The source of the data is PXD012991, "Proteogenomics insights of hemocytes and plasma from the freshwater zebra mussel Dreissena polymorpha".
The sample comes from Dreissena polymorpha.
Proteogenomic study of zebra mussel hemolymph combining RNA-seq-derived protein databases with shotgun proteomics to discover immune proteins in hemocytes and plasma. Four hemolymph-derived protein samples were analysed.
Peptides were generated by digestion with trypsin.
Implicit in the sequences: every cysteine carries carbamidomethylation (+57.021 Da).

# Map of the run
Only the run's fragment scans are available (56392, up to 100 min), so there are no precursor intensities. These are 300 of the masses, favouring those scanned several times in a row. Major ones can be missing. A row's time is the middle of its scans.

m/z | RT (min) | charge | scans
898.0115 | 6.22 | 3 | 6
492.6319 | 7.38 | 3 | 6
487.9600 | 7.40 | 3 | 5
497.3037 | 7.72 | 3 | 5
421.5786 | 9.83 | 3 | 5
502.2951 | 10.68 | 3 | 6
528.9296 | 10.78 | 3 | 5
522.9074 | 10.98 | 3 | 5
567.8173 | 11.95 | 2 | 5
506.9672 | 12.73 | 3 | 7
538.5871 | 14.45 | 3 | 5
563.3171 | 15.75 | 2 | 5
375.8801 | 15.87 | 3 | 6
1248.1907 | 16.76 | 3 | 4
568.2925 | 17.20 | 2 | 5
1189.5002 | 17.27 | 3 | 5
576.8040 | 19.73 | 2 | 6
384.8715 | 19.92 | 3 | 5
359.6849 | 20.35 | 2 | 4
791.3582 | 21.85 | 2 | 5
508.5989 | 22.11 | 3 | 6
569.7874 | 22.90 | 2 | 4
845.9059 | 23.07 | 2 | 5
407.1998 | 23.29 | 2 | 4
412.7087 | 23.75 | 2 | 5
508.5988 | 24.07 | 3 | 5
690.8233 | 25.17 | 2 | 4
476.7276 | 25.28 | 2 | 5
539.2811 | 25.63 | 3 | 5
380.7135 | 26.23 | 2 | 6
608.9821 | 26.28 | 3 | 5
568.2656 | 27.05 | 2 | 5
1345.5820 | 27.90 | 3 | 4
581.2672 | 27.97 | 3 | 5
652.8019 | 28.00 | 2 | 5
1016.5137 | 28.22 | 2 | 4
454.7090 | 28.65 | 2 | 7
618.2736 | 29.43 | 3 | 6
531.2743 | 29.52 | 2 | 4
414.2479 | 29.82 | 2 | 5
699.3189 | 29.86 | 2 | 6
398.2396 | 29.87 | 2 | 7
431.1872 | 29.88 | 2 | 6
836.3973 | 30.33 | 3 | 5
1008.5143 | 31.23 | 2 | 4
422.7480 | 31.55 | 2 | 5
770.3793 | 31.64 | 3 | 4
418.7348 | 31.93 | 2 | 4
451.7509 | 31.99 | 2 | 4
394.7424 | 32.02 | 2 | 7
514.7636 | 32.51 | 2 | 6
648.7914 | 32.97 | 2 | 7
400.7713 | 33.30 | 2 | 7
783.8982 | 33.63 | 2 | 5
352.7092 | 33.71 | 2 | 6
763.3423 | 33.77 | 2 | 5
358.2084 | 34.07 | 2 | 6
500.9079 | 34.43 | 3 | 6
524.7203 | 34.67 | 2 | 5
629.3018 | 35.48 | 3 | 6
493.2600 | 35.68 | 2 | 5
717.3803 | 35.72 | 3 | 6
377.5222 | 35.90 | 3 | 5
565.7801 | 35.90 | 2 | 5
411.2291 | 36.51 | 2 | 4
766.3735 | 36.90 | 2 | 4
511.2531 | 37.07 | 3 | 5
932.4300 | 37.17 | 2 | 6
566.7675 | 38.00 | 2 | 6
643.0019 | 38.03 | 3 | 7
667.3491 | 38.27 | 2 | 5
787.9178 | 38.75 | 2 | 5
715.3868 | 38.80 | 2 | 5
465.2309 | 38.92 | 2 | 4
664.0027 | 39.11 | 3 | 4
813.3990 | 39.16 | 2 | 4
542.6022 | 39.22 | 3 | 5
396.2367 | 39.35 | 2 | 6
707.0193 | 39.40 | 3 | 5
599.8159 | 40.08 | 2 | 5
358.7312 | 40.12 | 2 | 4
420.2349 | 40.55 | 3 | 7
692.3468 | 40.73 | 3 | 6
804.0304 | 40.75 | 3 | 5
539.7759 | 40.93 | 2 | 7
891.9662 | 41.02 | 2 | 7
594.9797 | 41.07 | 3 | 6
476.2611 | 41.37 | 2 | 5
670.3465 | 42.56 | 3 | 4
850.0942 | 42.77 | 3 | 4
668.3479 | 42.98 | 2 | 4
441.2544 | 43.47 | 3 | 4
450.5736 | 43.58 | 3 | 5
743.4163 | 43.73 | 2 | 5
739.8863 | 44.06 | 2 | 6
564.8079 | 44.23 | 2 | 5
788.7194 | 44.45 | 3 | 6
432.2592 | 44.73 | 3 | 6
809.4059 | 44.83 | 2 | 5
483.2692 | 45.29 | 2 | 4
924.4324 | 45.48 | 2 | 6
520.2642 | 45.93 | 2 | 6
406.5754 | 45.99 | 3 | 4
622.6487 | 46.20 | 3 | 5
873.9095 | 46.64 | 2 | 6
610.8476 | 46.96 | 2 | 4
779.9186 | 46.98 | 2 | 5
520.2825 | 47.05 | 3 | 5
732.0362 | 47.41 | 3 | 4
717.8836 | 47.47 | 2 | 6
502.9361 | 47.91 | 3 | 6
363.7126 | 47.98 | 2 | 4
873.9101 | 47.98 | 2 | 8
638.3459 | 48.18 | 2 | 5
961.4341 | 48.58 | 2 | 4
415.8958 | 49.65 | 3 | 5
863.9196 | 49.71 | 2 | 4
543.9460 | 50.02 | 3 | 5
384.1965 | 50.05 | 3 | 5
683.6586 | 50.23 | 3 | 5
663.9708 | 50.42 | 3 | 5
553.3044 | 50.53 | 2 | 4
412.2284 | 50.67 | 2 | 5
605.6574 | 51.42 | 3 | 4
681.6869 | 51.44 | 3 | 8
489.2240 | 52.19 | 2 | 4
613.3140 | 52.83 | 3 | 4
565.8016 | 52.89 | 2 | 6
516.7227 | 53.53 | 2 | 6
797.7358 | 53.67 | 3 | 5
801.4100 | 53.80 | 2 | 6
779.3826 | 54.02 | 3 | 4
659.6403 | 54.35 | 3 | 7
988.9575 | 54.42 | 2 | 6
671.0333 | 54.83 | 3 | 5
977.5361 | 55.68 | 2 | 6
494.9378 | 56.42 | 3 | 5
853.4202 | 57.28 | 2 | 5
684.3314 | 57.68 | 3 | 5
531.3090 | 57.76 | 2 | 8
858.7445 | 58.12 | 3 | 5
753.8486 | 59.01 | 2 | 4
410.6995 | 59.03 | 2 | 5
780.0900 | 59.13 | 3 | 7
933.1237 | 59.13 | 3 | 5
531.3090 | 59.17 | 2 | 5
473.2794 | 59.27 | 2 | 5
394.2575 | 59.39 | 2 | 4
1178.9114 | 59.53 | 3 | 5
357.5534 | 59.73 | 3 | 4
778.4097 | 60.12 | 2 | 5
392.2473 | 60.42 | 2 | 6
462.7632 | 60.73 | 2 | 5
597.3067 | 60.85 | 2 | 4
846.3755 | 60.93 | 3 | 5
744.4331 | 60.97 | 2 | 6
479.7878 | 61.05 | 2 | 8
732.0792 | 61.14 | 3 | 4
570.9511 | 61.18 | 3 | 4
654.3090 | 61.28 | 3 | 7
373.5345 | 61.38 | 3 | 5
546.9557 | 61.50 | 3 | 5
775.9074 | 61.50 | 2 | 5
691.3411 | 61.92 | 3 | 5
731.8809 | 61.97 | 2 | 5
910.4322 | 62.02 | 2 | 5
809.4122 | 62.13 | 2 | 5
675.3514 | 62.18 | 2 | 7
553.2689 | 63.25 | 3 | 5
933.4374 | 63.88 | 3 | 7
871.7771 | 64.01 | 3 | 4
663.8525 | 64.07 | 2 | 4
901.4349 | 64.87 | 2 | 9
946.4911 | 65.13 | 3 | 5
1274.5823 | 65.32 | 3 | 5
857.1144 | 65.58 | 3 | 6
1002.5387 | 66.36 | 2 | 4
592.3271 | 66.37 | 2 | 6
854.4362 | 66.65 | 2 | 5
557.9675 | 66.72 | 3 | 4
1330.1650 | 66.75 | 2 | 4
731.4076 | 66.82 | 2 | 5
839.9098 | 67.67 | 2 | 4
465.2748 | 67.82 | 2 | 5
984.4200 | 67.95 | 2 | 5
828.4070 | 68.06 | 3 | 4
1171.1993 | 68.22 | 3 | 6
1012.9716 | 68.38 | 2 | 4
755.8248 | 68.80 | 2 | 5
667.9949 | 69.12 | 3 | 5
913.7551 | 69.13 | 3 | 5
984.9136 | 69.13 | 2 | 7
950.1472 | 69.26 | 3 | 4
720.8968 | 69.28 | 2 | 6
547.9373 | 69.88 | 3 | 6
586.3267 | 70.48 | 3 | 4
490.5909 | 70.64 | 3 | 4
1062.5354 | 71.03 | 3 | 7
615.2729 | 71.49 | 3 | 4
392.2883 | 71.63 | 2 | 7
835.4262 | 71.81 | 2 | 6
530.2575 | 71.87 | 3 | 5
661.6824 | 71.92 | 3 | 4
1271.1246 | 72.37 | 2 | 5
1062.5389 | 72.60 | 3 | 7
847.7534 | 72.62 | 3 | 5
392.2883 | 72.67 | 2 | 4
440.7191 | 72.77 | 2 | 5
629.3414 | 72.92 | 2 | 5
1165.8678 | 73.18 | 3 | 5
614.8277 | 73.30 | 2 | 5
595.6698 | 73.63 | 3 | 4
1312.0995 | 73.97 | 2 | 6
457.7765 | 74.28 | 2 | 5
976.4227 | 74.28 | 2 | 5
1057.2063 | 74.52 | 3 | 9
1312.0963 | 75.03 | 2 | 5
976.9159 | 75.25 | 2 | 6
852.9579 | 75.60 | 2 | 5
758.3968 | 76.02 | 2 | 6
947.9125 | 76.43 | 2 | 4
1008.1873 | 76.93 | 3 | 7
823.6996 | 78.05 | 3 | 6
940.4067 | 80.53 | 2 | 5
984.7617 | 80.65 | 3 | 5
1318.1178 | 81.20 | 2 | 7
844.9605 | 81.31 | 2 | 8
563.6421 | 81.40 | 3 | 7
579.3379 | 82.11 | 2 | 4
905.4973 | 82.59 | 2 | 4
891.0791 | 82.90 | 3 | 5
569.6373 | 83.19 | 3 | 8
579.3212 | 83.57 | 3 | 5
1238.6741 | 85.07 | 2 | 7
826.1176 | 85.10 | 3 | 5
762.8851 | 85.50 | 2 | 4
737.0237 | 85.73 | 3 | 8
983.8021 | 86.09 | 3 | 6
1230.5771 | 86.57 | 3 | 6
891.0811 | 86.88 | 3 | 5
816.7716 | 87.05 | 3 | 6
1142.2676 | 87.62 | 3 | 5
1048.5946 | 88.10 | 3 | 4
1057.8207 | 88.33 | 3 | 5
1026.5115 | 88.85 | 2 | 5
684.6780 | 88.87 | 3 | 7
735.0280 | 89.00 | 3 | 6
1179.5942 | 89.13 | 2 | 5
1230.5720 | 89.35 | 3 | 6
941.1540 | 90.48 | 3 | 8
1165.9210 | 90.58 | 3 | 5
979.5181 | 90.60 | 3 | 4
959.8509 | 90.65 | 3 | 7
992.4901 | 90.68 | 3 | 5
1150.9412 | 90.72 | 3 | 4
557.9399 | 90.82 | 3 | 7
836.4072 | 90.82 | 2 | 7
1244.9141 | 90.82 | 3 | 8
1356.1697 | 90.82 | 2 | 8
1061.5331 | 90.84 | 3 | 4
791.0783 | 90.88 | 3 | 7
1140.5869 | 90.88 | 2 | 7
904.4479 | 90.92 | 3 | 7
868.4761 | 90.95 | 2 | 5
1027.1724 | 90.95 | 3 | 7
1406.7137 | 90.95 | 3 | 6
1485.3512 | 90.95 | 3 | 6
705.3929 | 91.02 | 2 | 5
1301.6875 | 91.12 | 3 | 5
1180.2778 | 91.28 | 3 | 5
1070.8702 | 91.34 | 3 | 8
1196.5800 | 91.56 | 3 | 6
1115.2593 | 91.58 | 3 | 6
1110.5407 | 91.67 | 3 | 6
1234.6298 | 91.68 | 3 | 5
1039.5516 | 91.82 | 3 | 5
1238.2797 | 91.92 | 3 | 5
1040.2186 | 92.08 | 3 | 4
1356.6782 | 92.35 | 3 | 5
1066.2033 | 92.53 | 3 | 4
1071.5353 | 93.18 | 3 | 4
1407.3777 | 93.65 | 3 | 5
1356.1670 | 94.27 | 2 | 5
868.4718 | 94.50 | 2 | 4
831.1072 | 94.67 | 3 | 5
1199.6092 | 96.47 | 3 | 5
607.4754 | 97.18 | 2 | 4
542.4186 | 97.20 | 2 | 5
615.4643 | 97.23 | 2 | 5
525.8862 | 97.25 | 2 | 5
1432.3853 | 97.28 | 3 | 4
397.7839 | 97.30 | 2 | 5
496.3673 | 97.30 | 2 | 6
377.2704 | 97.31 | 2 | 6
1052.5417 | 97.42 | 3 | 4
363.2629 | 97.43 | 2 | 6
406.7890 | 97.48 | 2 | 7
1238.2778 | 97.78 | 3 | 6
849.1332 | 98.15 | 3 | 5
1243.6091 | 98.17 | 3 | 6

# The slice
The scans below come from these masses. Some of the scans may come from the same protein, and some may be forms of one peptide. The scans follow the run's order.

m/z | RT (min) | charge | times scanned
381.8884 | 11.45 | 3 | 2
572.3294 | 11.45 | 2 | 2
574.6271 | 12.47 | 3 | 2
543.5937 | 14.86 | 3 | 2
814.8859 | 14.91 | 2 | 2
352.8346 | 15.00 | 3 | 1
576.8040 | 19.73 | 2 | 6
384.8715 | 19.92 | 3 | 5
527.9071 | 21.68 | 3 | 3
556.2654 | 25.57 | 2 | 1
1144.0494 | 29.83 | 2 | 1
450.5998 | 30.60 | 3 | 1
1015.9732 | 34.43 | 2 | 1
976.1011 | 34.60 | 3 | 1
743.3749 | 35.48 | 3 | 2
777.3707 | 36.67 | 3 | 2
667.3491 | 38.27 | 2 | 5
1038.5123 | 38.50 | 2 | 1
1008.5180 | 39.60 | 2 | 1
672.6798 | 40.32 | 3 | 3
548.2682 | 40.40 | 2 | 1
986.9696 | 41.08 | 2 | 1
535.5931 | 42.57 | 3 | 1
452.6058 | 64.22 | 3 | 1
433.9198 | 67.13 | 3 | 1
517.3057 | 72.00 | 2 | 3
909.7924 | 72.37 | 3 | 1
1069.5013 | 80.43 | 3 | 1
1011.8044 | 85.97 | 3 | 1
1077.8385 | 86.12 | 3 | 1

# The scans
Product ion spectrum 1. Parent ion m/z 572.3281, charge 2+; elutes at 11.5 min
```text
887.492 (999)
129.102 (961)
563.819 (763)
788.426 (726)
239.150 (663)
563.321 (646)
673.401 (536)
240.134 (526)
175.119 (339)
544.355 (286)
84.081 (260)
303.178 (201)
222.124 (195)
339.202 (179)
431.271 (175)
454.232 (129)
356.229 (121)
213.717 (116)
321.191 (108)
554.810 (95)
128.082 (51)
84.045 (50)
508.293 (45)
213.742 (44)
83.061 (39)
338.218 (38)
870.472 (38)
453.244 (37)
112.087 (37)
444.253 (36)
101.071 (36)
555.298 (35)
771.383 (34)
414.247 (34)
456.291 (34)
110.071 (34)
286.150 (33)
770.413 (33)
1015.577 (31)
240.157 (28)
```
Explained peaks:
  84.045 Imm-E-18
  84.081 Imm-K-17
  101.071 a1
  112.087 Imm-R-17
  175.119 y1
  239.150 b2-18
  240.134 b2-17
  286.150 y2-17
  303.178 y2
  338.218 b3-18
  339.202 b3-17
  356.229 b3
  414.247 y3-17
  431.271 y3
  444.253 y7^2
  453.244 b4-18
  454.232 b4-17
  508.293 y8^2
  544.355 y4
  563.321 p-18^2
  563.819 p-17^2
  673.401 y5
  770.413 y6-18
  788.426 y6
  870.472 y7-17
  887.492 y7
Match: QKVDELKQR (prob. 99%)
Protein: Superoxide dismutase copper/zinc binding domain-containing protein (DPMN_117744, A0A9D4JL19)

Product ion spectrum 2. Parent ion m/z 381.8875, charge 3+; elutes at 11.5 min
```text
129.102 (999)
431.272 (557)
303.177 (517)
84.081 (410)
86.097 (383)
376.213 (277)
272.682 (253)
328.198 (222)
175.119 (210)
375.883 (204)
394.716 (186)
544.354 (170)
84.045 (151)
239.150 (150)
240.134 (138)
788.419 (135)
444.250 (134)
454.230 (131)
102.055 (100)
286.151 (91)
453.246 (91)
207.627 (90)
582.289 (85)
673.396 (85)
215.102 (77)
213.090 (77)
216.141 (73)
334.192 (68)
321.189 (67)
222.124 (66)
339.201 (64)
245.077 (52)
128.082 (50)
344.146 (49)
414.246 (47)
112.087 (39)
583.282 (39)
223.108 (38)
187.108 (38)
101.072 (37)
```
The same neutral mass as scan 1, at another charge and at about the same time. Recurring here: scan 1's y1, y2, y3, y4, y5, y6 and y7^2.
Explained peaks:
  84.045 Imm-E-18
  84.081 Imm-K-17
  86.097 Imm-L/I
  101.072 a1
  102.055 Imm-E
  112.087 Imm-R-17
  175.119 y1
  187.108 internal VD-28
  207.627 y3-17^2
  215.102 internal VD
  216.141 y3^2
  239.150 b2-18
  240.134 b2-17
  245.077 internal DE
  272.682 y4^2
  286.151 y2-17
  303.177 y2
  328.198 y5-18^2
  339.201 b3-17
  344.146 internal VDE
  375.883 p-18^3
  376.213 p-17^3
  394.716 y6^2
  414.246 y3-17
  431.272 y3
  444.250 y7^2
  453.246 b4-18
  454.230 b4-17
  544.354 y4
  582.289 b5-18
  673.396 y5
  788.419 y6
Match: QKVDELKQR (prob. 99%)
Protein: Superoxide dismutase copper/zinc binding domain-containing protein (DPMN_117744, A0A9D4JL19)

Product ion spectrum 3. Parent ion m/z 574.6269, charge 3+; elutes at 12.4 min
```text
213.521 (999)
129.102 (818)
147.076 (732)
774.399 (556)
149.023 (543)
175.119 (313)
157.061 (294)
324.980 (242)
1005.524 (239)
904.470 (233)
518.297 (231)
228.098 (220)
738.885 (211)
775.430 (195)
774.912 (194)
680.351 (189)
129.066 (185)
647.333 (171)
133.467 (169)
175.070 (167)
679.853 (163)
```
Explained peaks:
  147.076 a2
  157.061 b2-18
  175.070 b2
  175.119 y1
  228.098 b3-18
  518.297 y4
  647.333 y5
  679.853 y11-17^2
  680.351 y11-17^2 13C
  738.885 y12^2
  774.399 y13^2
  775.430 y6
  904.470 y7
  1005.524 y8
Match: SSATQNKTEKETLER (prob. 99%)
Protein: NADAR domain-containing protein (DPMN_085383, A0A9D3YFM4)

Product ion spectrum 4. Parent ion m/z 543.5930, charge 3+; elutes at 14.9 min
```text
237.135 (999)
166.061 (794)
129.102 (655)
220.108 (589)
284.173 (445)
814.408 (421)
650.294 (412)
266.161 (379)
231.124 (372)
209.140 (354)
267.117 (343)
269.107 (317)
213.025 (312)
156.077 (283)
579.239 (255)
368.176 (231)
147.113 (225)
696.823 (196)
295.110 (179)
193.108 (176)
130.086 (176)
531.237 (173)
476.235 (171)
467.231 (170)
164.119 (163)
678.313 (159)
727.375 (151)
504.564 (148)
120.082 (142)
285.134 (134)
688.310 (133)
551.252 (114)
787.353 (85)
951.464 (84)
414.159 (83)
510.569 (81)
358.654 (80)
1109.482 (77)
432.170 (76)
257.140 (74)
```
Explained peaks:
  120.082 Imm-F
  129.102 y1-18
  130.086 y1-17
  147.113 y1
  209.140 a2
  237.135 b2
  257.140 internal FH-28
  266.161 y2-18
  267.117 internal MY-28
  269.107 internal HM
  284.173 y2
  285.134 internal FH
  295.110 internal MY
  368.176 b3
  432.170 internal HMY
  467.231 y8-18^2
  476.235 y8^2
  510.569 y12^3
  531.237 b4
  579.239 internal HMYF
  678.313 b5
  688.310 y11-17^2
  696.823 y11^2
  727.375 y6
  814.408 y7
  951.464 y8
Match: VHMYFHSGEEKHK (prob. 99%)
Protein: Superoxide dismutase copper/zinc binding domain-containing protein (DPMN_117744, A0A9D4JL19)

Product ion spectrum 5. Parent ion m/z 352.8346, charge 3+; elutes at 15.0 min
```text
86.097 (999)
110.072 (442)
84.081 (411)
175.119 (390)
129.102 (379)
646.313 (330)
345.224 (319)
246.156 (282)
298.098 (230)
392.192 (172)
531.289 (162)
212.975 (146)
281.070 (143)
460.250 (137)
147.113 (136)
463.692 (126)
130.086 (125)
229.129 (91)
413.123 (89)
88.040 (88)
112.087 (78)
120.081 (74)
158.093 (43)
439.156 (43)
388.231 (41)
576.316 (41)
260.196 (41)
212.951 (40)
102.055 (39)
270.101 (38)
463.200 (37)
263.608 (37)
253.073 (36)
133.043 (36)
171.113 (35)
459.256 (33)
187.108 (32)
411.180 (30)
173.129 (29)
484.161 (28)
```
Explained peaks:
  86.097 Imm-L/I
  88.040 Imm-D
  110.072 Imm-H
  112.087 Imm-R-17
  133.043 Imm-C(cam)
  158.093 y1-17
  171.113 internal VA
  175.119 y1
  229.129 y2-17
  246.156 y2
  263.608 b4^2
  270.101 internal CH-28
  298.098 internal CH
  345.224 y3
  392.192 y7^2
  411.180 b3
  413.123 internal CHD
  439.156 internal HDAD
  460.250 y4
  463.200 y8-18^2
  463.692 y8-17^2
  484.161 internal CHDA
  531.289 y5
  646.313 y6
Match: LCHDADVAR (prob. 99%)
Protein: Uroporphyrinogen decarboxylase (DPMN_083574, A0A9D4BB84)

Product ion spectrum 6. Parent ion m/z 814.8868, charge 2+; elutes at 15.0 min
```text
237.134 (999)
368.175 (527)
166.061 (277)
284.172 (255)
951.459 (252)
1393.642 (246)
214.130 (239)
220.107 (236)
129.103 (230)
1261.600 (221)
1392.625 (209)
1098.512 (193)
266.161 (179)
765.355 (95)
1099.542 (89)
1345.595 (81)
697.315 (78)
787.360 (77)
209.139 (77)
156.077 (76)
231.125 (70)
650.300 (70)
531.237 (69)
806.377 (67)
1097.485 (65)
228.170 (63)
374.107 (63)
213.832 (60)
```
Same neutral mass as scan 4, in a different charge state and at about the same time. Recurring here: scan 4's b2, b3, b4, y2 and y8.
Explained peaks:
  129.103 y1-18
  209.139 a2
  237.134 b2
  266.161 y2-18
  284.172 y2
  368.175 b3
  531.237 b4
  765.355 y12^2
  806.377 p-17^2
  951.459 y8
  1098.512 y9
  1261.600 y10
  1345.595 b11
  1392.625 y11
Match: VHMYFHSGEEKHK (prob. 99%)
Protein: Superoxide dismutase copper/zinc binding domain-containing protein (DPMN_117744, A0A9D4JL19)

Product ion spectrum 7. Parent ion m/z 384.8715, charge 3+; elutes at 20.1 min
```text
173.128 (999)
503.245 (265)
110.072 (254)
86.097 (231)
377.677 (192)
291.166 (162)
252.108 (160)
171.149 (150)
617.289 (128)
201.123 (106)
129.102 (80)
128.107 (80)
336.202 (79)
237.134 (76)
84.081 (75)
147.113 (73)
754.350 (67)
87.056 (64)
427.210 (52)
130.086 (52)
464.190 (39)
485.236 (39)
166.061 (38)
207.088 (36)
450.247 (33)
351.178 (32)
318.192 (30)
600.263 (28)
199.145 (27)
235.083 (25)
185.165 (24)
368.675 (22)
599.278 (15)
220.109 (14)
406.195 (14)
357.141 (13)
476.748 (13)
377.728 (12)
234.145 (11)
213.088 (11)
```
Explained peaks:
  84.081 Imm-K-17
  86.097 Imm-L/I
  87.056 Imm-N
  110.072 Imm-H
  129.102 y1-18
  130.086 y1-17
  147.113 y1
  171.149 internal VV-28
  173.128 a2
  199.145 internal VV
  201.123 b2
  213.088 internal PD
  234.145 y2
  237.134 internal VH
  252.108 internal HN
  291.166 y3
  336.202 internal VVH
  351.178 internal VHN
  357.141 internal PDGS
  368.675 y7-18^2
  377.677 y7^2
  406.195 y4
  427.210 y8^2
  450.247 internal VVHN
  464.190 internal HNPD
  476.748 y9^2
  485.236 y5-18
  503.245 y5
  599.278 y6-18
  600.263 y6-17
  617.289 y6
  754.350 y7
Match: SIVVHNPDGSK (prob. 99%)
Protein: Superoxide dismutase copper/zinc binding domain-containing protein (DPMN_117744, A0A9D4JL19)

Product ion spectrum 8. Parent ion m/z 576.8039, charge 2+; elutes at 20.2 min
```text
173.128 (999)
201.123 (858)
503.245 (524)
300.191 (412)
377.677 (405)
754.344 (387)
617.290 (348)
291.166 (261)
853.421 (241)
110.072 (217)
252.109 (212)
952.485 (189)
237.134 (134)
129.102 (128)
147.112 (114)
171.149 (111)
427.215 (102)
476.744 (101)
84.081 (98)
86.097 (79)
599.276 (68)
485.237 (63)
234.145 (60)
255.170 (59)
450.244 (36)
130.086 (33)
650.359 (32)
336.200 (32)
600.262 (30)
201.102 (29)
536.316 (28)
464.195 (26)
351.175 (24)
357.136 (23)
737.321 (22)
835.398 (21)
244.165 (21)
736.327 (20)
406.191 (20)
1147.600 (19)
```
The same neutral mass as scan 7, in a different charge state and at about the same time. Shared peaks include scan 7's y3, y4, y5, y6, y7, y7^2, y8^2 and y9^2.
Explained peaks:
  84.081 Imm-K-17
  86.097 Imm-L/I
  110.072 Imm-H
  129.102 y1-18
  130.086 y1-17
  147.112 y1
  173.128 a2
  201.123 b2
  234.145 y2
  237.134 internal VH
  252.109 internal HN
  291.166 y3
  300.191 b3
  336.200 internal VVH
  351.175 internal VHN
  377.677 y7^2
  406.191 y4
  427.215 y8^2
  450.244 internal VVHN
  476.744 y9^2
  485.237 y5-18
  503.245 y5
  536.316 b5
  599.276 y6-18
  600.262 y6-17
  617.290 y6
  650.359 b6
  736.327 y7-18
  737.321 y7-17
  754.344 y7
  835.398 y8-18
  853.421 y8
  952.485 y9
Match: SIVVHNPDGSK (prob. 99%)
Protein: Superoxide dismutase copper/zinc binding domain-containing protein (DPMN_117744, A0A9D4JL19)

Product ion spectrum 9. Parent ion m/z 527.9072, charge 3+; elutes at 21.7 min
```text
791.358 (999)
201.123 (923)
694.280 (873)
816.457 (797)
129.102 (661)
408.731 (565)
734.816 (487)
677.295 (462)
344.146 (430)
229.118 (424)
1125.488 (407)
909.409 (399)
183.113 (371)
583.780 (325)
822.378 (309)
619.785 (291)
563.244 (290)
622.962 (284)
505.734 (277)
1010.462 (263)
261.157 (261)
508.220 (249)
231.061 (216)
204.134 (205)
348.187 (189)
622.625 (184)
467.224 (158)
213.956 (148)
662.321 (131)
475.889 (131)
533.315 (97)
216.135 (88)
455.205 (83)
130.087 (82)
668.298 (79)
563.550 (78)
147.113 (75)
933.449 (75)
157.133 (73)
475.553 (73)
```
Explained peaks:
  129.102 y1-18
  130.087 y1-17
  147.113 y1
  201.123 a2
  204.134 y2
  216.135 internal SK
  229.118 b2
  231.061 internal DD
  261.157 y3
  344.146 b3
  348.187 y4
  455.205 y9^2
  505.734 y10^2
  508.220 y5
  563.244 y11^2
  619.785 y12^2
  668.298 y13-18^2
  677.295 y13^2
  694.280 y7
  734.816 y14^2
  791.358 p^2
  822.378 y8
  909.409 y9
  1010.462 y10
  1125.488 y11
Match: LDDLDTSKGECSGGK (prob. 99%)
Protein: Superoxide dismutase copper/zinc binding domain-containing protein (DPMN_117744, A0A9D4JL19)

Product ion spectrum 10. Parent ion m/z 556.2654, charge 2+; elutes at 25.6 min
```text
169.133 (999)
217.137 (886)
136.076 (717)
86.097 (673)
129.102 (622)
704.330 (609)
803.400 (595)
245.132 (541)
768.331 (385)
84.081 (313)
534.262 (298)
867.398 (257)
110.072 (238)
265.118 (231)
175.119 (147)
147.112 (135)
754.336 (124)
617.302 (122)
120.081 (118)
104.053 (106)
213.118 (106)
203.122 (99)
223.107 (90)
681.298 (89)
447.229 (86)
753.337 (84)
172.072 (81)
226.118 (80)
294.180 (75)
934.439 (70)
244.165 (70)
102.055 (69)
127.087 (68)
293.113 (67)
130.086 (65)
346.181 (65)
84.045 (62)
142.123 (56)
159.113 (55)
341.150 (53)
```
Explained peaks:
  86.097 Imm-L/I
  104.053 Imm-M
  175.119 y1
  217.137 a2
  245.132 b2
  341.150 y6^2
  346.181 y3
  447.229 y4
  534.262 y5
  617.302 y6-64
  681.298 y6
  704.330 y7-64
  768.331 y7
  803.400 y8-64
  867.398 y8
  934.439 y9-64
Match: LMVSM[+15.9949]STGNR (prob. 99%)
Protein: Annexin (DPMN_025094, A0A9D4LQG7)

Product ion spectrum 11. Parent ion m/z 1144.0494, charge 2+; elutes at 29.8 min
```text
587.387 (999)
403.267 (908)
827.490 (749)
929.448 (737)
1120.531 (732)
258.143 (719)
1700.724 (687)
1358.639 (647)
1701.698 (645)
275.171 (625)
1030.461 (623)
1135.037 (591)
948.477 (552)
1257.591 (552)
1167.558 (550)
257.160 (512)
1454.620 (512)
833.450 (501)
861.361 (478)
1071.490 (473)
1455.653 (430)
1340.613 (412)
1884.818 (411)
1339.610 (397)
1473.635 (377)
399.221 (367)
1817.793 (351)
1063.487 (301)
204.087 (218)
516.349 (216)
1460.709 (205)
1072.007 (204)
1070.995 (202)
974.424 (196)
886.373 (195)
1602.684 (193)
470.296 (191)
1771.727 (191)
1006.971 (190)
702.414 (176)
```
Explained peaks:
  257.160 y2-18
  258.143 y2-17
  275.171 y2
  403.267 y3
  470.296 b4
  516.349 y4
  587.387 y5
  702.414 y6
  833.450 y7
  886.373 b16^2
  929.448 b8
  948.477 y8
  1006.971 b18^2
  1030.461 y18^2
  1070.995 b19^2
  1071.490 b19^2 13C
  1120.531 y10
  1135.037 p-18^2
  1167.558 b10
  1257.591 y11
  1339.610 b12
  1340.613 y12-18
  1358.639 y12
  1454.620 b13
  1455.653 y13-18
  1473.635 y13
  1602.684 y14
  1700.724 b15
  1771.727 b16
  1817.793 y16
  1884.818 b17
Match: VKLESQEDTHGDDMDALKQK (prob. 95%)
Protein: Superoxide dismutase copper/zinc binding domain-containing protein (DPMN_117744, A0A9D4JL19)

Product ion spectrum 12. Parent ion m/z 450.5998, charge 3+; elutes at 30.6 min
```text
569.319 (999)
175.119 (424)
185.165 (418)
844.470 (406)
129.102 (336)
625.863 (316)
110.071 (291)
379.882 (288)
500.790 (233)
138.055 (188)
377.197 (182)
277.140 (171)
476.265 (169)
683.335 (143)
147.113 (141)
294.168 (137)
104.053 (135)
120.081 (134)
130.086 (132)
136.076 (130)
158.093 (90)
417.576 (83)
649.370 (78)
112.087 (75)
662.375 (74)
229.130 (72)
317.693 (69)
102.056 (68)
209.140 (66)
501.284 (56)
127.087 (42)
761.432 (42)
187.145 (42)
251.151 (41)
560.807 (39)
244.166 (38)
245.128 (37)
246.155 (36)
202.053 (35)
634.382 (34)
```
Explained peaks:
  104.053 Imm-M
  110.071 Imm-H
  112.087 Imm-R-17
  158.093 y1-17
  175.119 y1
  185.165 a2
  229.130 y2-17
  246.155 y2
  251.151 internal LH
  294.168 internal HR
  377.197 y3
  379.882 y10^3
  417.576 y11^3
  476.265 y4
  500.790 y9^2
  560.807 y10-17^2
  569.319 y10^2
  625.863 y11^2
  844.470 y8
Match: VLHRPTGLVMAR (prob. 99%)
Protein: mitogen-activated protein kinase kinase (DPMN_110400, A0A9D4KBZ0)

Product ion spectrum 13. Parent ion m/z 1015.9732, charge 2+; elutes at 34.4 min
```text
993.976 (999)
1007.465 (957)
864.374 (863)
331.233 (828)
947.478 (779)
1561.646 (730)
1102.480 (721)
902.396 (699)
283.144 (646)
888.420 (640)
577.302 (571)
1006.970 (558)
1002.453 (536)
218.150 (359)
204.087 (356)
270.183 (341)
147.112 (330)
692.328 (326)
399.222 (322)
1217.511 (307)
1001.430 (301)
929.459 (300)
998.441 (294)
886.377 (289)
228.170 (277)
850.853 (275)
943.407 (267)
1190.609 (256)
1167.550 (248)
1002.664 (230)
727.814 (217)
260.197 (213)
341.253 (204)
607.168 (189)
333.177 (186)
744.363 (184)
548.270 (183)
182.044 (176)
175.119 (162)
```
Against scan 11, this peptide measures about 256.15 Da lighter. Shared peaks include that scan's b8, b10 and b16^2. Shifted by that mass: scan 11's y3 to 147.112 (y1 here), y4 to 260.197 (y2 here), y5 to 331.233 (y3 here), y7 to 577.302 (y5 here), y8 to 692.328 (y6 here).
Explained peaks:
  147.112 y1
  228.170 b2
  260.197 y2
  331.233 y3
  341.253 b3
  577.302 y5
  692.328 y6
  727.814 b13^2
  850.853 b15^2
  864.374 y8
  886.377 b16^2
  902.396 y16^2
  929.459 b8
  1001.430 y9
  1006.970 p-18^2
  1007.465 p-17^2
  1102.480 y10
  1167.550 b10
  1217.511 y11
  1561.646 y14
Match: VKLESQEDTHGDDMDALK (prob. 99%)
Protein: Superoxide dismutase copper/zinc binding domain-containing protein (DPMN_117744, A0A9D4JL19)

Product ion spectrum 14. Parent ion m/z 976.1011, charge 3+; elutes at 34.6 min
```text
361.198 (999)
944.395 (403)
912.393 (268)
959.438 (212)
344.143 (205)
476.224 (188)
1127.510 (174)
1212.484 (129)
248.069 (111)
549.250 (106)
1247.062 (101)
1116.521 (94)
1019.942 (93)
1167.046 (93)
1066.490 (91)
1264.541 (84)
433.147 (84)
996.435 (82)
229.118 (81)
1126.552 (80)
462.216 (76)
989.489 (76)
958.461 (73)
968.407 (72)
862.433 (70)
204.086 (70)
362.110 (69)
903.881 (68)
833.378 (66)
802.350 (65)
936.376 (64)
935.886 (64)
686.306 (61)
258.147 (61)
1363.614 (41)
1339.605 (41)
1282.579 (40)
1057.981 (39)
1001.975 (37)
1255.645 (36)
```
Relative to scan 9, this peptide measures about 1344.58 Da heavier. Recurring here: scan 9's b2 and b3. Shifted by that mass, divided by the ion's charge: scan 9's y9^2 to 1127.510 (y20^2 here).
Explained peaks:
  229.118 b2
  258.147 y2-18
  344.143 b3
  362.110 internal CSGG
  462.216 y4
  549.250 y5
  686.306 y6
  833.378 y7
  996.435 y8
  1019.942 y18^2
  1127.510 y20^2
  1264.541 y10
  1363.614 y11
Match: LDDLDTSKGECSGGKVHMYFHSGEEK (prob. 90%)
Protein: Superoxide dismutase copper/zinc binding domain-containing protein (DPMN_117744, A0A9D4JL19)

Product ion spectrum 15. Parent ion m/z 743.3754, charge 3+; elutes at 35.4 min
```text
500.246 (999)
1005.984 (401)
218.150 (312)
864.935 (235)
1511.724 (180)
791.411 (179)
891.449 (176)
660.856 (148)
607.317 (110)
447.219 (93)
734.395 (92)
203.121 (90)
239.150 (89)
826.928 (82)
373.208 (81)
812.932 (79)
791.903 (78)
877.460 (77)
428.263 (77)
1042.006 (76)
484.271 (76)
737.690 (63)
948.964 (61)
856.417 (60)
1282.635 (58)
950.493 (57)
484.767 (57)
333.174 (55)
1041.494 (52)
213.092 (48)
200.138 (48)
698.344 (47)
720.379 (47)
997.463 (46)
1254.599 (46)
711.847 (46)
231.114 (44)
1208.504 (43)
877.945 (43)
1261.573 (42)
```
Explained peaks:
  200.138 y2-18
  218.150 y2
  239.150 b2-17
  333.174 y3
  447.219 y4
  484.271 b8^2
  500.246 b4
  660.856 b12^2
  698.344 b6
  734.395 b13^2
  737.690 p-17^3
  791.411 b14^2
  826.928 b15^2
  856.417 y16-17^2
  864.935 y16^2
  891.449 b16^2
  950.493 b8-17
  997.463 b18-17^2
  1005.984 b18^2
  1041.494 b19^2
  1261.573 y12
Match: VREDPTLRPAANFNAENDAK (prob. 99%)
Protein: Annexin (DPMN_025094, A0A9D4LQG7)

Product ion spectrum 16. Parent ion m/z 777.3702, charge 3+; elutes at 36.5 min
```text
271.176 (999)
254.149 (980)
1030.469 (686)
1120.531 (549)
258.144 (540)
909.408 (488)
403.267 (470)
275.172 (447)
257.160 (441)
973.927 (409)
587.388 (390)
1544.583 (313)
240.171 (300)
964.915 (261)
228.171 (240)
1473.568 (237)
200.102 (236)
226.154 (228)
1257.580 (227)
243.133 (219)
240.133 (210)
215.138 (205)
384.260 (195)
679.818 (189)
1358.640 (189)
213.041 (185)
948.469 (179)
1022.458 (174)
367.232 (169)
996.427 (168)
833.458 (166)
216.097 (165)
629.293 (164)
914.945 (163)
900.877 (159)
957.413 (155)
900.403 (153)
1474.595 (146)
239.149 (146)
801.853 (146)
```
Relative to scan 11, this peptide measures about 43.00 Da heavier. Shared peaks include scan 11's y3, y5, y7, y8, y10, y11, y12 and y18^2.
Explained peaks:
  215.138 internal LE-28
  216.097 internal SQ
  243.133 internal LE
  254.149 b2-17
  257.160 b4^2
  258.144 y2-17
  271.176 b2
  275.172 y2
  367.232 b3-17
  384.260 b3
  403.267 y3
  587.388 y5
  629.293 y11^2
  679.818 y12^2
  801.853 y14^2
  833.458 y7
  900.403 y16-18^2
  900.877 y16-17^2
  909.408 y16^2
  948.469 y8
  964.915 y17-18^2
  973.927 y17^2
  1030.469 y18^2
  1120.531 y10
  1257.580 y11
  1358.640 y12
Match: VK[+43.0058]LESQEDTHGDDMDALKQK (prob. 90%)
Protein: Superoxide dismutase copper/zinc binding domain-containing protein (DPMN_117744, A0A9D4JL19)

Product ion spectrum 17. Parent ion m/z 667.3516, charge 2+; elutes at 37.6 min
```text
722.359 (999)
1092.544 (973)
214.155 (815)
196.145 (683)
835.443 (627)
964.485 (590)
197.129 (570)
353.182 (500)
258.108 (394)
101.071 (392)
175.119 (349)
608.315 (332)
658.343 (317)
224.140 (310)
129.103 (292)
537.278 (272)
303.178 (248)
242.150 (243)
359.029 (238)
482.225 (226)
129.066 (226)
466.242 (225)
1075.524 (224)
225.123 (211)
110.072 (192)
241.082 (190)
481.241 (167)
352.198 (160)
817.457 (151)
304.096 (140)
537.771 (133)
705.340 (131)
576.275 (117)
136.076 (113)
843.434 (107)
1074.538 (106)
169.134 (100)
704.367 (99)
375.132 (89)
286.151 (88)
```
Explained peaks:
  101.071 a1
  136.076 Imm-Y
  175.119 y1
  214.155 a2
  224.140 b2-18
  225.123 b2-17
  242.150 b2
  258.108 internal QE
  286.151 y2-17
  303.178 y2
  352.198 b3-18
  353.182 b3-17
  466.242 y3
  481.241 b4-18
  482.225 b4-17
  537.278 y4
  537.771 y9-18^2
  608.315 y5
  658.343 p-18^2
  722.359 y6
  835.443 y7
  964.485 y8
  1074.538 y9-18
  1075.524 y9-17
  1092.544 y9
Match: QIQEINAAYQR (prob. 90%)
Protein: Annexin (DPMN_025094, A0A9D4LQG7)

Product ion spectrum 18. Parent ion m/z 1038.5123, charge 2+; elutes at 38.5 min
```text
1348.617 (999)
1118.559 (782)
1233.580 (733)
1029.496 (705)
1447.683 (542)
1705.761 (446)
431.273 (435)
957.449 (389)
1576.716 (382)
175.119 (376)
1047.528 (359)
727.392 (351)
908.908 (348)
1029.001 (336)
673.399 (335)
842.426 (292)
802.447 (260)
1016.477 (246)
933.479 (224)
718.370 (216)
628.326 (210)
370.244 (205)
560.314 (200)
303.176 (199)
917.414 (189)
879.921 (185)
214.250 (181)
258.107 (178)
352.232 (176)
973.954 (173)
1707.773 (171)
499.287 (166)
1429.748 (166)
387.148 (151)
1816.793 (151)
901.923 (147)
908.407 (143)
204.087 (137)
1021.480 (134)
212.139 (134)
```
Explained peaks: -
Match: unidentified

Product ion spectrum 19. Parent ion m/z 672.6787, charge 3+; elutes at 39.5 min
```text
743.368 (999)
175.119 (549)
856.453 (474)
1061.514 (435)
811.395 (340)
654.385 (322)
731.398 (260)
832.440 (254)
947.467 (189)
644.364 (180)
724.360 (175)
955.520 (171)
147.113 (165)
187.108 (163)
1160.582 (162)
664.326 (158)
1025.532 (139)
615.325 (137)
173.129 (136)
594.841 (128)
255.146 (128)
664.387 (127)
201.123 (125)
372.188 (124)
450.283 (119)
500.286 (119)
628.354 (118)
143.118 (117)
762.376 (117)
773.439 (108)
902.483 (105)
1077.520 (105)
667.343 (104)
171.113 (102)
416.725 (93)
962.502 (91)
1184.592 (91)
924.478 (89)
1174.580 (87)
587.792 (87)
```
Explained peaks:
  175.119 y1
  372.188 b6^2
  416.725 y7^2
  450.283 y3
  500.286 b4
  644.364 y5
  731.398 y6
  743.368 b6
  832.440 y7
  856.453 b7
  947.467 y8
  955.520 b8
  1061.514 y9
  1160.582 y10
  1184.592 b10
Match: TRLEQDIVNDTSGHFKR (prob. 99%)
Protein: Annexin (DPMN_025094, A0A9D4LQG7)

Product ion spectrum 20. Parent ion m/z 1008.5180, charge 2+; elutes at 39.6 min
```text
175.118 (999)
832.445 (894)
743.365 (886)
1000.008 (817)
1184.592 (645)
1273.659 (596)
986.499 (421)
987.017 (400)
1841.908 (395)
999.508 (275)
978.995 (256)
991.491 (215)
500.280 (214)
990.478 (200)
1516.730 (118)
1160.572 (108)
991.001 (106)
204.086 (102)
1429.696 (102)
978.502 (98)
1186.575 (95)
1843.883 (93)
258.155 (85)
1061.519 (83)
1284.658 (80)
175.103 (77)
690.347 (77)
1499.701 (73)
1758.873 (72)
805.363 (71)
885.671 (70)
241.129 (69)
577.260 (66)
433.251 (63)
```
Same neutral mass as scan 19, at another charge and at about the same time. The peaks in common include scan 19's b4, b6, b10, y1, y7, y9 and y10.
Explained peaks:
  175.118 y1
  241.129 b2-17
  258.155 b2
  433.251 y3-17
  500.280 b4
  743.365 b6
  832.445 y7
  999.508 p-18^2
  1000.008 p-17^2
  1061.519 y9
  1160.572 y10
  1184.592 b10
  1273.659 y11
  1429.696 b13
  1499.701 y13-17
  1516.730 y13
  1758.873 y15
  1841.908 b16
Match: TRLEQDIVNDTSGHFKR (prob. 99%)
Protein: Annexin (DPMN_025094, A0A9D4LQG7)

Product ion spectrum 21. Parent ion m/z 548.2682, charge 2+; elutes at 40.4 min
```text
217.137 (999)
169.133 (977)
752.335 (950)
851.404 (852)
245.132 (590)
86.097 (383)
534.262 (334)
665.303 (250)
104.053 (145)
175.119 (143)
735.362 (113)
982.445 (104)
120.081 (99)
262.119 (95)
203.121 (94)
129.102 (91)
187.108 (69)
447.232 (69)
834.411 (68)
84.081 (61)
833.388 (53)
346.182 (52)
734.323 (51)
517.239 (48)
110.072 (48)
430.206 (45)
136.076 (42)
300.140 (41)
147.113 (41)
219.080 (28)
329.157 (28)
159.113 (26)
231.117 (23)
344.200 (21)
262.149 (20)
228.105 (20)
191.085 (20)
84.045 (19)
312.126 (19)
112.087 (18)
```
Compared with scan 10, the neutral mass is about 15.99 Da lighter. Recurring here: scan 10's b2, y1, y3, y4 and y5. Shifted by that mass: scan 10's y6 to 665.303, y7 to 752.335, y8 to 851.404.
Explained peaks:
  86.097 Imm-L/I
  104.053 Imm-M
  112.087 Imm-R-17
  159.113 internal VS-28
  175.119 y1
  187.108 internal VS
  191.085 internal SM-28
  203.121 internal MV-28
  217.137 a2
  219.080 internal SM
  231.117 internal MV
  245.132 b2
  329.157 y3-17
  344.200 b3
  346.182 y3
  430.206 y4-17
  447.232 y4
  517.239 y5-17
  534.262 y5
  665.303 y6
  734.323 y7-18
  752.335 y7
  833.388 y8-18
  851.404 y8
  982.445 y9
Match: LMVSMSTGNR (prob. 99%)
Protein: Annexin (DPMN_025094, A0A9D4LQG7)

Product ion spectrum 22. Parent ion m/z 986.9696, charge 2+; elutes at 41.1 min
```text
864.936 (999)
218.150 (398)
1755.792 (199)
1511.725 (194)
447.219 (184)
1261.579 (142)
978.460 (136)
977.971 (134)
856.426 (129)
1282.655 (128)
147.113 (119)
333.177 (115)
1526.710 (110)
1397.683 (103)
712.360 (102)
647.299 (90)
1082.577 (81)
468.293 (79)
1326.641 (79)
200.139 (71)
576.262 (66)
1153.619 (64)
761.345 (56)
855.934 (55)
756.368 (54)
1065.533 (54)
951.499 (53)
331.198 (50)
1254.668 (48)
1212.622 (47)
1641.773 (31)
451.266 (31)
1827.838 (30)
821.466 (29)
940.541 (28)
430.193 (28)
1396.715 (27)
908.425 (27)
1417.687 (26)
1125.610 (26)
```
Compared with scan 15, this peptide measures about 255.18 Da lighter. Shared peaks include scan 15's y2, y3, y4, y12 and y16^2.
Explained peaks:
  147.113 y1
  200.139 y2-18
  218.150 y2
  333.177 y3
  430.193 y4-17
  447.219 y4
  468.293 internal PTLR
  576.262 y5
  647.299 y6
  712.360 b6
  761.345 y7
  855.934 y16-18^2
  856.426 y16-17^2
  864.936 y16^2
  951.499 b9
  977.971 p-18^2
  978.460 p-17^2
  1065.533 b10
  1261.579 y12
  1326.641 b12
  1397.683 b13
  1417.687 y13
  1526.710 b14
  1755.792 b16
Match: EDPTLRPAANFNAENDAK (prob. 99%)
Protein: Annexin (DPMN_025094, A0A9D4LQG7)

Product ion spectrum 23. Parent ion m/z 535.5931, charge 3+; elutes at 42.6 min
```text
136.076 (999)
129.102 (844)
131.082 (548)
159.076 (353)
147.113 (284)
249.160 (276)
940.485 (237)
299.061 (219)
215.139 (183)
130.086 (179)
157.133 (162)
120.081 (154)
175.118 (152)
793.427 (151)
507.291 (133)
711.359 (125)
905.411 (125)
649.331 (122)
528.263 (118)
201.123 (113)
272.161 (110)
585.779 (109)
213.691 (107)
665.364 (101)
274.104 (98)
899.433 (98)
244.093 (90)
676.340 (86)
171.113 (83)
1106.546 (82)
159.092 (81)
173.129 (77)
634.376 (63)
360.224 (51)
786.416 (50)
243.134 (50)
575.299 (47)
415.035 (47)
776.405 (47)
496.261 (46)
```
Explained peaks:
  120.081 Imm-F
  129.102 y1-18
  130.086 y1-17
  147.113 y1
  215.139 a2
  243.134 b2
  575.299 y5
  676.340 y6
  905.411 y8
Match: LEQ[+0.9840]DIVNDTSGHFK isolated at M+1 (prob. 70%); or LEQDIVNDTSGHFK isolated at M+2 (prob. 10%); or another sequence or form (prob. 20%)
Protein: Annexin (DPMN_025094, A0A9D4LQG7), if the peptide is right

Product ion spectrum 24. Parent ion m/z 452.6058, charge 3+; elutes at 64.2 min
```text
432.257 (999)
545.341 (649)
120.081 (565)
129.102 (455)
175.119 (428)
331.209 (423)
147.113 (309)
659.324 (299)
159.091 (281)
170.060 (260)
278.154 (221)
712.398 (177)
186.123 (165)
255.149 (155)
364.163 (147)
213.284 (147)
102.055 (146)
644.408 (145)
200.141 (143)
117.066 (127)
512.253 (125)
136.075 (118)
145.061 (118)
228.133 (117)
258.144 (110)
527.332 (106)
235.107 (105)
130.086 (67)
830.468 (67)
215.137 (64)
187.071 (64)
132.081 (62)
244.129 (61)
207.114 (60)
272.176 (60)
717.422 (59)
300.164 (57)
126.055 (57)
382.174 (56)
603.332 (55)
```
Explained peaks:
  102.055 Imm-E
  175.119 y1
  186.123 b2
  187.071 internal GE
  200.141 internal NL-28
  215.137 internal LT
  228.133 internal NL
  258.144 internal TGV
  300.164 b3
  331.209 y3
  432.257 y4
  527.332 y5-18
  545.341 y5
  644.408 y6
  712.398 b7
  830.468 y8
Match: GKNLLGEVLTGVR (prob. 99%)
Protein: NADAR domain-containing protein (DPMN_085383, A0A9D3YFM4)

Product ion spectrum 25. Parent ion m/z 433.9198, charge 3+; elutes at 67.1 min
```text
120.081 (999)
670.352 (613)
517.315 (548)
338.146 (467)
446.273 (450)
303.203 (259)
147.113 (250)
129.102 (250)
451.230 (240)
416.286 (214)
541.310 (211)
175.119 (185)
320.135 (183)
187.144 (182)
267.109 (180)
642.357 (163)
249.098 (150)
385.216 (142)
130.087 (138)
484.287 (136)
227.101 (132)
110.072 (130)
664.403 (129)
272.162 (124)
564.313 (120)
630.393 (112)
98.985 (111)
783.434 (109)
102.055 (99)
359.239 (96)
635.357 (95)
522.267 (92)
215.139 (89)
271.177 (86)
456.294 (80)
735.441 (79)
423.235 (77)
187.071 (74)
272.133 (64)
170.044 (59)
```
Explained peaks:
  102.055 Imm-E
  175.119 y1
  271.177 y2-17
  272.133 b2
  272.162 internal LAS
  359.239 y3
  385.216 b3
  446.273 y4
  456.294 a4
  484.287 b4
  517.315 y5
  541.310 b5
  630.393 y6
  642.357 a6
  670.352 b6
  783.434 b7
Match: RDLVGELASAIR (prob. 99%)
Protein: alpha-L-fucosidase (DPMN_150075, A0A9D4J1P8)
Probably co-isolated: EHALLAFTLGVK, charge 3, m/z 433.59; its peaks: y1 147.113, b2 267.109, y3 303.203, b3 338.146, y4 416.286, b4 451.230, b5 564.313, y6 664.403, y7 735.441

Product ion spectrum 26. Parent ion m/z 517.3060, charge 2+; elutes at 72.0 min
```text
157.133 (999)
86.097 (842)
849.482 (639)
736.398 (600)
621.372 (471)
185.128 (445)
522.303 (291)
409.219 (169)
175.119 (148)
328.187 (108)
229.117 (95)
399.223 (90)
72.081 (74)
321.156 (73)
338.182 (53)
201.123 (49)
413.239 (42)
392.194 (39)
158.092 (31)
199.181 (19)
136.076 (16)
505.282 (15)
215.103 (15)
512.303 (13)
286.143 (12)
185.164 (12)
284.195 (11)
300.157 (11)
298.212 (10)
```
Explained peaks:
  72.081 Imm-V
  86.097 Imm-L/I
  136.076 Imm-Y
  157.133 a2
  158.092 y1-17
  175.119 y1
  185.128 b2
  201.123 internal ID-28
  215.103 internal DV
  229.117 internal ID
  284.195 internal VLA
  298.212 b3
  321.156 y2-17
  328.187 internal IDV
  338.182 y2
  392.194 y3-17
  399.223 internal DVLA
  409.219 y3
  413.239 b4
  505.282 y4-17
  512.303 b5
  522.303 y4
  621.372 y5
  736.398 y6
  849.482 y7
Match: AIIDVLAYR (prob. 99%)
Protein: Annexin (DPMN_025094, A0A9D4LQG7)

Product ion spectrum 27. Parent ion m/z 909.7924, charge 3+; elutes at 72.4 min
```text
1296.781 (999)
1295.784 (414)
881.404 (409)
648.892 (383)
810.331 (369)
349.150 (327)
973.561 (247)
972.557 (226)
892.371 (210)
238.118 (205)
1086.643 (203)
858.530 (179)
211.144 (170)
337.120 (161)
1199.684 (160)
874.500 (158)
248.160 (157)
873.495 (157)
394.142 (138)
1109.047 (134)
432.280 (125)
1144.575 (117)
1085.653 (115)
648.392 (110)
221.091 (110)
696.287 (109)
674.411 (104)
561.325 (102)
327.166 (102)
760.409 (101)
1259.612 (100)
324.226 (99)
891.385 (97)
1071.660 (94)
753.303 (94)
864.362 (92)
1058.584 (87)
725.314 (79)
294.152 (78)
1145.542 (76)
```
Explained peaks:
  211.144 b2
  248.160 y2
  432.280 y4
  561.325 y5
  674.411 y6
  858.530 y8
  1109.047 y21^2
  1144.575 y22^2
  1199.684 y11
Match: LPTQAGEDESDGAEKQNVALLEALTK (prob. 90%)
Protein: mitogen-activated protein kinase kinase (DPMN_110400, A0A9D4KBZ0)

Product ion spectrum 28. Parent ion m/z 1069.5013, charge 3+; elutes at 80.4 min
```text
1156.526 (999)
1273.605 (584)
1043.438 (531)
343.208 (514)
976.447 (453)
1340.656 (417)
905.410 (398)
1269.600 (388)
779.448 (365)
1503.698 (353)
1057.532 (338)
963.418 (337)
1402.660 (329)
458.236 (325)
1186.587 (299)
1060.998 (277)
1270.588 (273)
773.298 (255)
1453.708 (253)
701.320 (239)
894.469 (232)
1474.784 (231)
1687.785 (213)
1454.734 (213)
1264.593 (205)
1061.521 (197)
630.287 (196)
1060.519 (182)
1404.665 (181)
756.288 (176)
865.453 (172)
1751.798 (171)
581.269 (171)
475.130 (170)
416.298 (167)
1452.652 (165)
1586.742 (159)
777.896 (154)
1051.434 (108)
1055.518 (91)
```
Explained peaks:
  416.298 y3
  581.269 b6
  777.896 b15^2
  779.448 y6
  894.469 y7
  1043.438 b10
  1057.532 y8
  1156.526 b11
  1186.587 y9
  1269.600 b12
  1273.605 y10
  1340.656 b13
  1402.660 y11
  1453.708 b14
  1503.698 y12
  1586.742 y13-64
  1687.785 y14-64
  1751.798 y14
Match: SELGGHFEDAIIALTM[+15.9949]TESEYDAYELKR isolated at M+2 (prob. 90%)
Protein: Annexin (DPMN_025094, A0A9D4LQG7)

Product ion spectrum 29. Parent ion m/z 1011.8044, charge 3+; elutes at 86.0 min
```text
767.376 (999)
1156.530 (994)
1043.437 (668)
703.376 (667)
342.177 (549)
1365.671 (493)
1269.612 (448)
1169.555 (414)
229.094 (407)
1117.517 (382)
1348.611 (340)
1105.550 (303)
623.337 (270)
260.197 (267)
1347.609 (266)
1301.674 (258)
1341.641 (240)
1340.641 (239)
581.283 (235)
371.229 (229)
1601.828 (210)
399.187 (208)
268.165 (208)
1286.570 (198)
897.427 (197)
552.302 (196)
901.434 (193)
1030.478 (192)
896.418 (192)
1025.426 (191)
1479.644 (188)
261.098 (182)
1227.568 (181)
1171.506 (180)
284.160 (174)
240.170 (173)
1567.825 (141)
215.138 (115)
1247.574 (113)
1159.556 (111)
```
Explained peaks:
  260.197 y2
  371.229 y3-18
  552.302 y4
  623.337 y5
  901.434 y7
  1025.426 b10-18
  1030.478 y8
  1043.437 b10
  1117.517 y9
  1156.530 b11
  1269.612 b12
  1286.570 y22-17^2
  1340.641 b13
  1341.641 b13 13C
  1347.609 y11
  1348.611 y11 13C
Match: SELGGHFEDAIIALTMTESEYDAYELK isolated at M+1 (prob. 90%)
Protein: Annexin (DPMN_025094, A0A9D4LQG7)

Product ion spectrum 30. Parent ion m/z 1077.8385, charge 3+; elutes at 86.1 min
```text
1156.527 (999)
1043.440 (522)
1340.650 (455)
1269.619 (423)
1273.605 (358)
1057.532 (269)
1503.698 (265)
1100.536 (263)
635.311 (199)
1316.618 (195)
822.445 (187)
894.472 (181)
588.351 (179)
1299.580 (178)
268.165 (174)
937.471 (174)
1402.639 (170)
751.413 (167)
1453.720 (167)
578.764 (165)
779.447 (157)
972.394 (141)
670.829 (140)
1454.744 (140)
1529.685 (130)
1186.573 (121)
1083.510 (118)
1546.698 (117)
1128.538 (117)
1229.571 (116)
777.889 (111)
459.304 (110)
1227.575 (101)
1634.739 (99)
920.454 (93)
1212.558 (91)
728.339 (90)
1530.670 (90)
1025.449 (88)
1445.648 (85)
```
Explained peaks:
  459.304 y3
  578.764 b11^2
  588.351 y4
  635.311 b12^2
  670.829 b13^2
  728.339 b7
  751.413 y5
  777.889 b15^2
  822.445 y6
  920.454 y7-17
  937.471 y7
  972.394 b9
  1025.449 b10-18
  1043.440 b10
  1083.510 y8-17
  1100.536 y8
  1128.538 a11
  1156.527 b11
  1212.558 y9-17
  1229.571 y9
  1269.619 b12
  1299.580 y10-17
  1316.618 y10
  1340.650 b13
  1445.648 y11
  1453.720 b14
  1529.685 y12-17
  1546.698 y12
Match: SELGGHFEDAIIALTMTESEYDAYELK[+43.0058]R (prob. 90%)
Protein: Annexin (DPMN_025094, A0A9D4LQG7)

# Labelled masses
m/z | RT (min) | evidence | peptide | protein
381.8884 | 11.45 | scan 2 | QKVDELKQR | Superoxide dismutase copper/zinc binding domain-containing protein (A0A9D4JL19)
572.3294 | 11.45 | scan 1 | QKVDELKQR | Superoxide dismutase copper/zinc binding domain-containing protein (A0A9D4JL19)
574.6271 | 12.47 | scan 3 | SSATQNKTEKETLER | NADAR domain-containing protein (A0A9D3YFM4)
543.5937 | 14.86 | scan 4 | VHMYFHSGEEKHK | Superoxide dismutase copper/zinc binding domain-containing protein (A0A9D4JL19)
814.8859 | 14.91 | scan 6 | VHMYFHSGEEKHK | Superoxide dismutase copper/zinc binding domain-containing protein (A0A9D4JL19)
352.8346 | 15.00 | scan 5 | LCHDADVAR | Uroporphyrinogen decarboxylase (A0A9D4BB84)
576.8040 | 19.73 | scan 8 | SIVVHNPDGSK | Superoxide dismutase copper/zinc binding domain-containing protein (A0A9D4JL19)
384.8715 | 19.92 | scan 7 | SIVVHNPDGSK | Superoxide dismutase copper/zinc binding domain-containing protein (A0A9D4JL19)
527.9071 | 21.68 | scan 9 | LDDLDTSKGECSGGK | Superoxide dismutase copper/zinc binding domain-containing protein (A0A9D4JL19)
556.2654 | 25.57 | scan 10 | LMVSM[+15.9949]STGNR | Annexin (A0A9D4LQG7)
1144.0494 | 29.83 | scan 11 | VKLESQEDTHGDDMDALKQK | Superoxide dismutase copper/zinc binding domain-containing protein (A0A9D4JL19)
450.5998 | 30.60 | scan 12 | VLHRPTGLVMAR | mitogen-activated protein kinase kinase (A0A9D4KBZ0)
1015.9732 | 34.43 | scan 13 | VKLESQEDTHGDDMDALK | Superoxide dismutase copper/zinc binding domain-containing protein (A0A9D4JL19)
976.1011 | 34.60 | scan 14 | LDDLDTSKGECSGGKVHMYFHSGEEK | Superoxide dismutase copper/zinc binding domain-containing protein (A0A9D4JL19)
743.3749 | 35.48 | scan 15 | VREDPTLRPAANFNAENDAK | Annexin (A0A9D4LQG7)
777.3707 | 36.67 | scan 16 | VK[+43.0058]LESQEDTHGDDMDALKQK | Superoxide dismutase copper/zinc binding domain-containing protein (A0A9D4JL19)
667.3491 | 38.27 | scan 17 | QIQEINAAYQR | Annexin (A0A9D4LQG7)
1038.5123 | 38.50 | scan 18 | not assigned | -
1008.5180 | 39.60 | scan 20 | TRLEQDIVNDTSGHFKR | Annexin (A0A9D4LQG7)
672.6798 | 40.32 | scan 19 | TRLEQDIVNDTSGHFKR | Annexin (A0A9D4LQG7)
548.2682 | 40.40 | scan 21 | LMVSMSTGNR | Annexin (A0A9D4LQG7)
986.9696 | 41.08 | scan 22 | EDPTLRPAANFNAENDAK | Annexin (A0A9D4LQG7)
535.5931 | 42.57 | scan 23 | LEQ[+0.9840]DIVNDTSGHFK isolated at M+1 (uncertain) | Annexin (A0A9D4LQG7), if the peptide is right
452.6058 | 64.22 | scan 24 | GKNLLGEVLTGVR | NADAR domain-containing protein (A0A9D3YFM4)
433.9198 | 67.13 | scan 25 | RDLVGELASAIR | alpha-L-fucosidase (A0A9D4J1P8)
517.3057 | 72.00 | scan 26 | AIIDVLAYR | Annexin (A0A9D4LQG7)
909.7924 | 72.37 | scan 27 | LPTQAGEDESDGAEKQNVALLEALTK | mitogen-activated protein kinase kinase (A0A9D4KBZ0)
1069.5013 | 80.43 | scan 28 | SELGGHFEDAIIALTM[+15.9949]TESEYDAYELKR isolated at M+2 | Annexin (A0A9D4LQG7)
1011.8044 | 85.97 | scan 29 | SELGGHFEDAIIALTMTESEYDAYELK isolated at M+1 | Annexin (A0A9D4LQG7)
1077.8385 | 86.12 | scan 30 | SELGGHFEDAIIALTMTESEYDAYELK[+43.0058]R | Annexin (A0A9D4LQG7)

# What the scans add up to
- Scans 1, 2, 4, 6, 7, 8, 9, 11, 13, 14 and 16: 7 peptides of Superoxide dismutase copper/zinc binding domain-containing protein (DPMN_117744, A0A9D4JL19). These scans cover residues 36-90 and 223-233 of its 268 residues.
- Scans 3 and 24: 2 peptides of NADAR domain-containing protein (DPMN_085383, A0A9D3YFM4). These scans cover residues 174-186 and 264-278 of its 396 residues.
- Scans 10, 15, 17, 19, 20, 21, 22, 26, 28, 29 and 30: 8 peptides of Annexin (DPMN_025094, A0A9D4LQG7). These scans cover residues 246-265, 280-288, 314-341, 364-374 and 378-404 of its 483 residues. Scan 23 may belong here too.
- Scans 12 and 27: 2 peptides of mitogen-activated protein kinase kinase (DPMN_110400, A0A9D4KBZ0). These scans cover residues 12-37 and 87-98 of its 328 residues.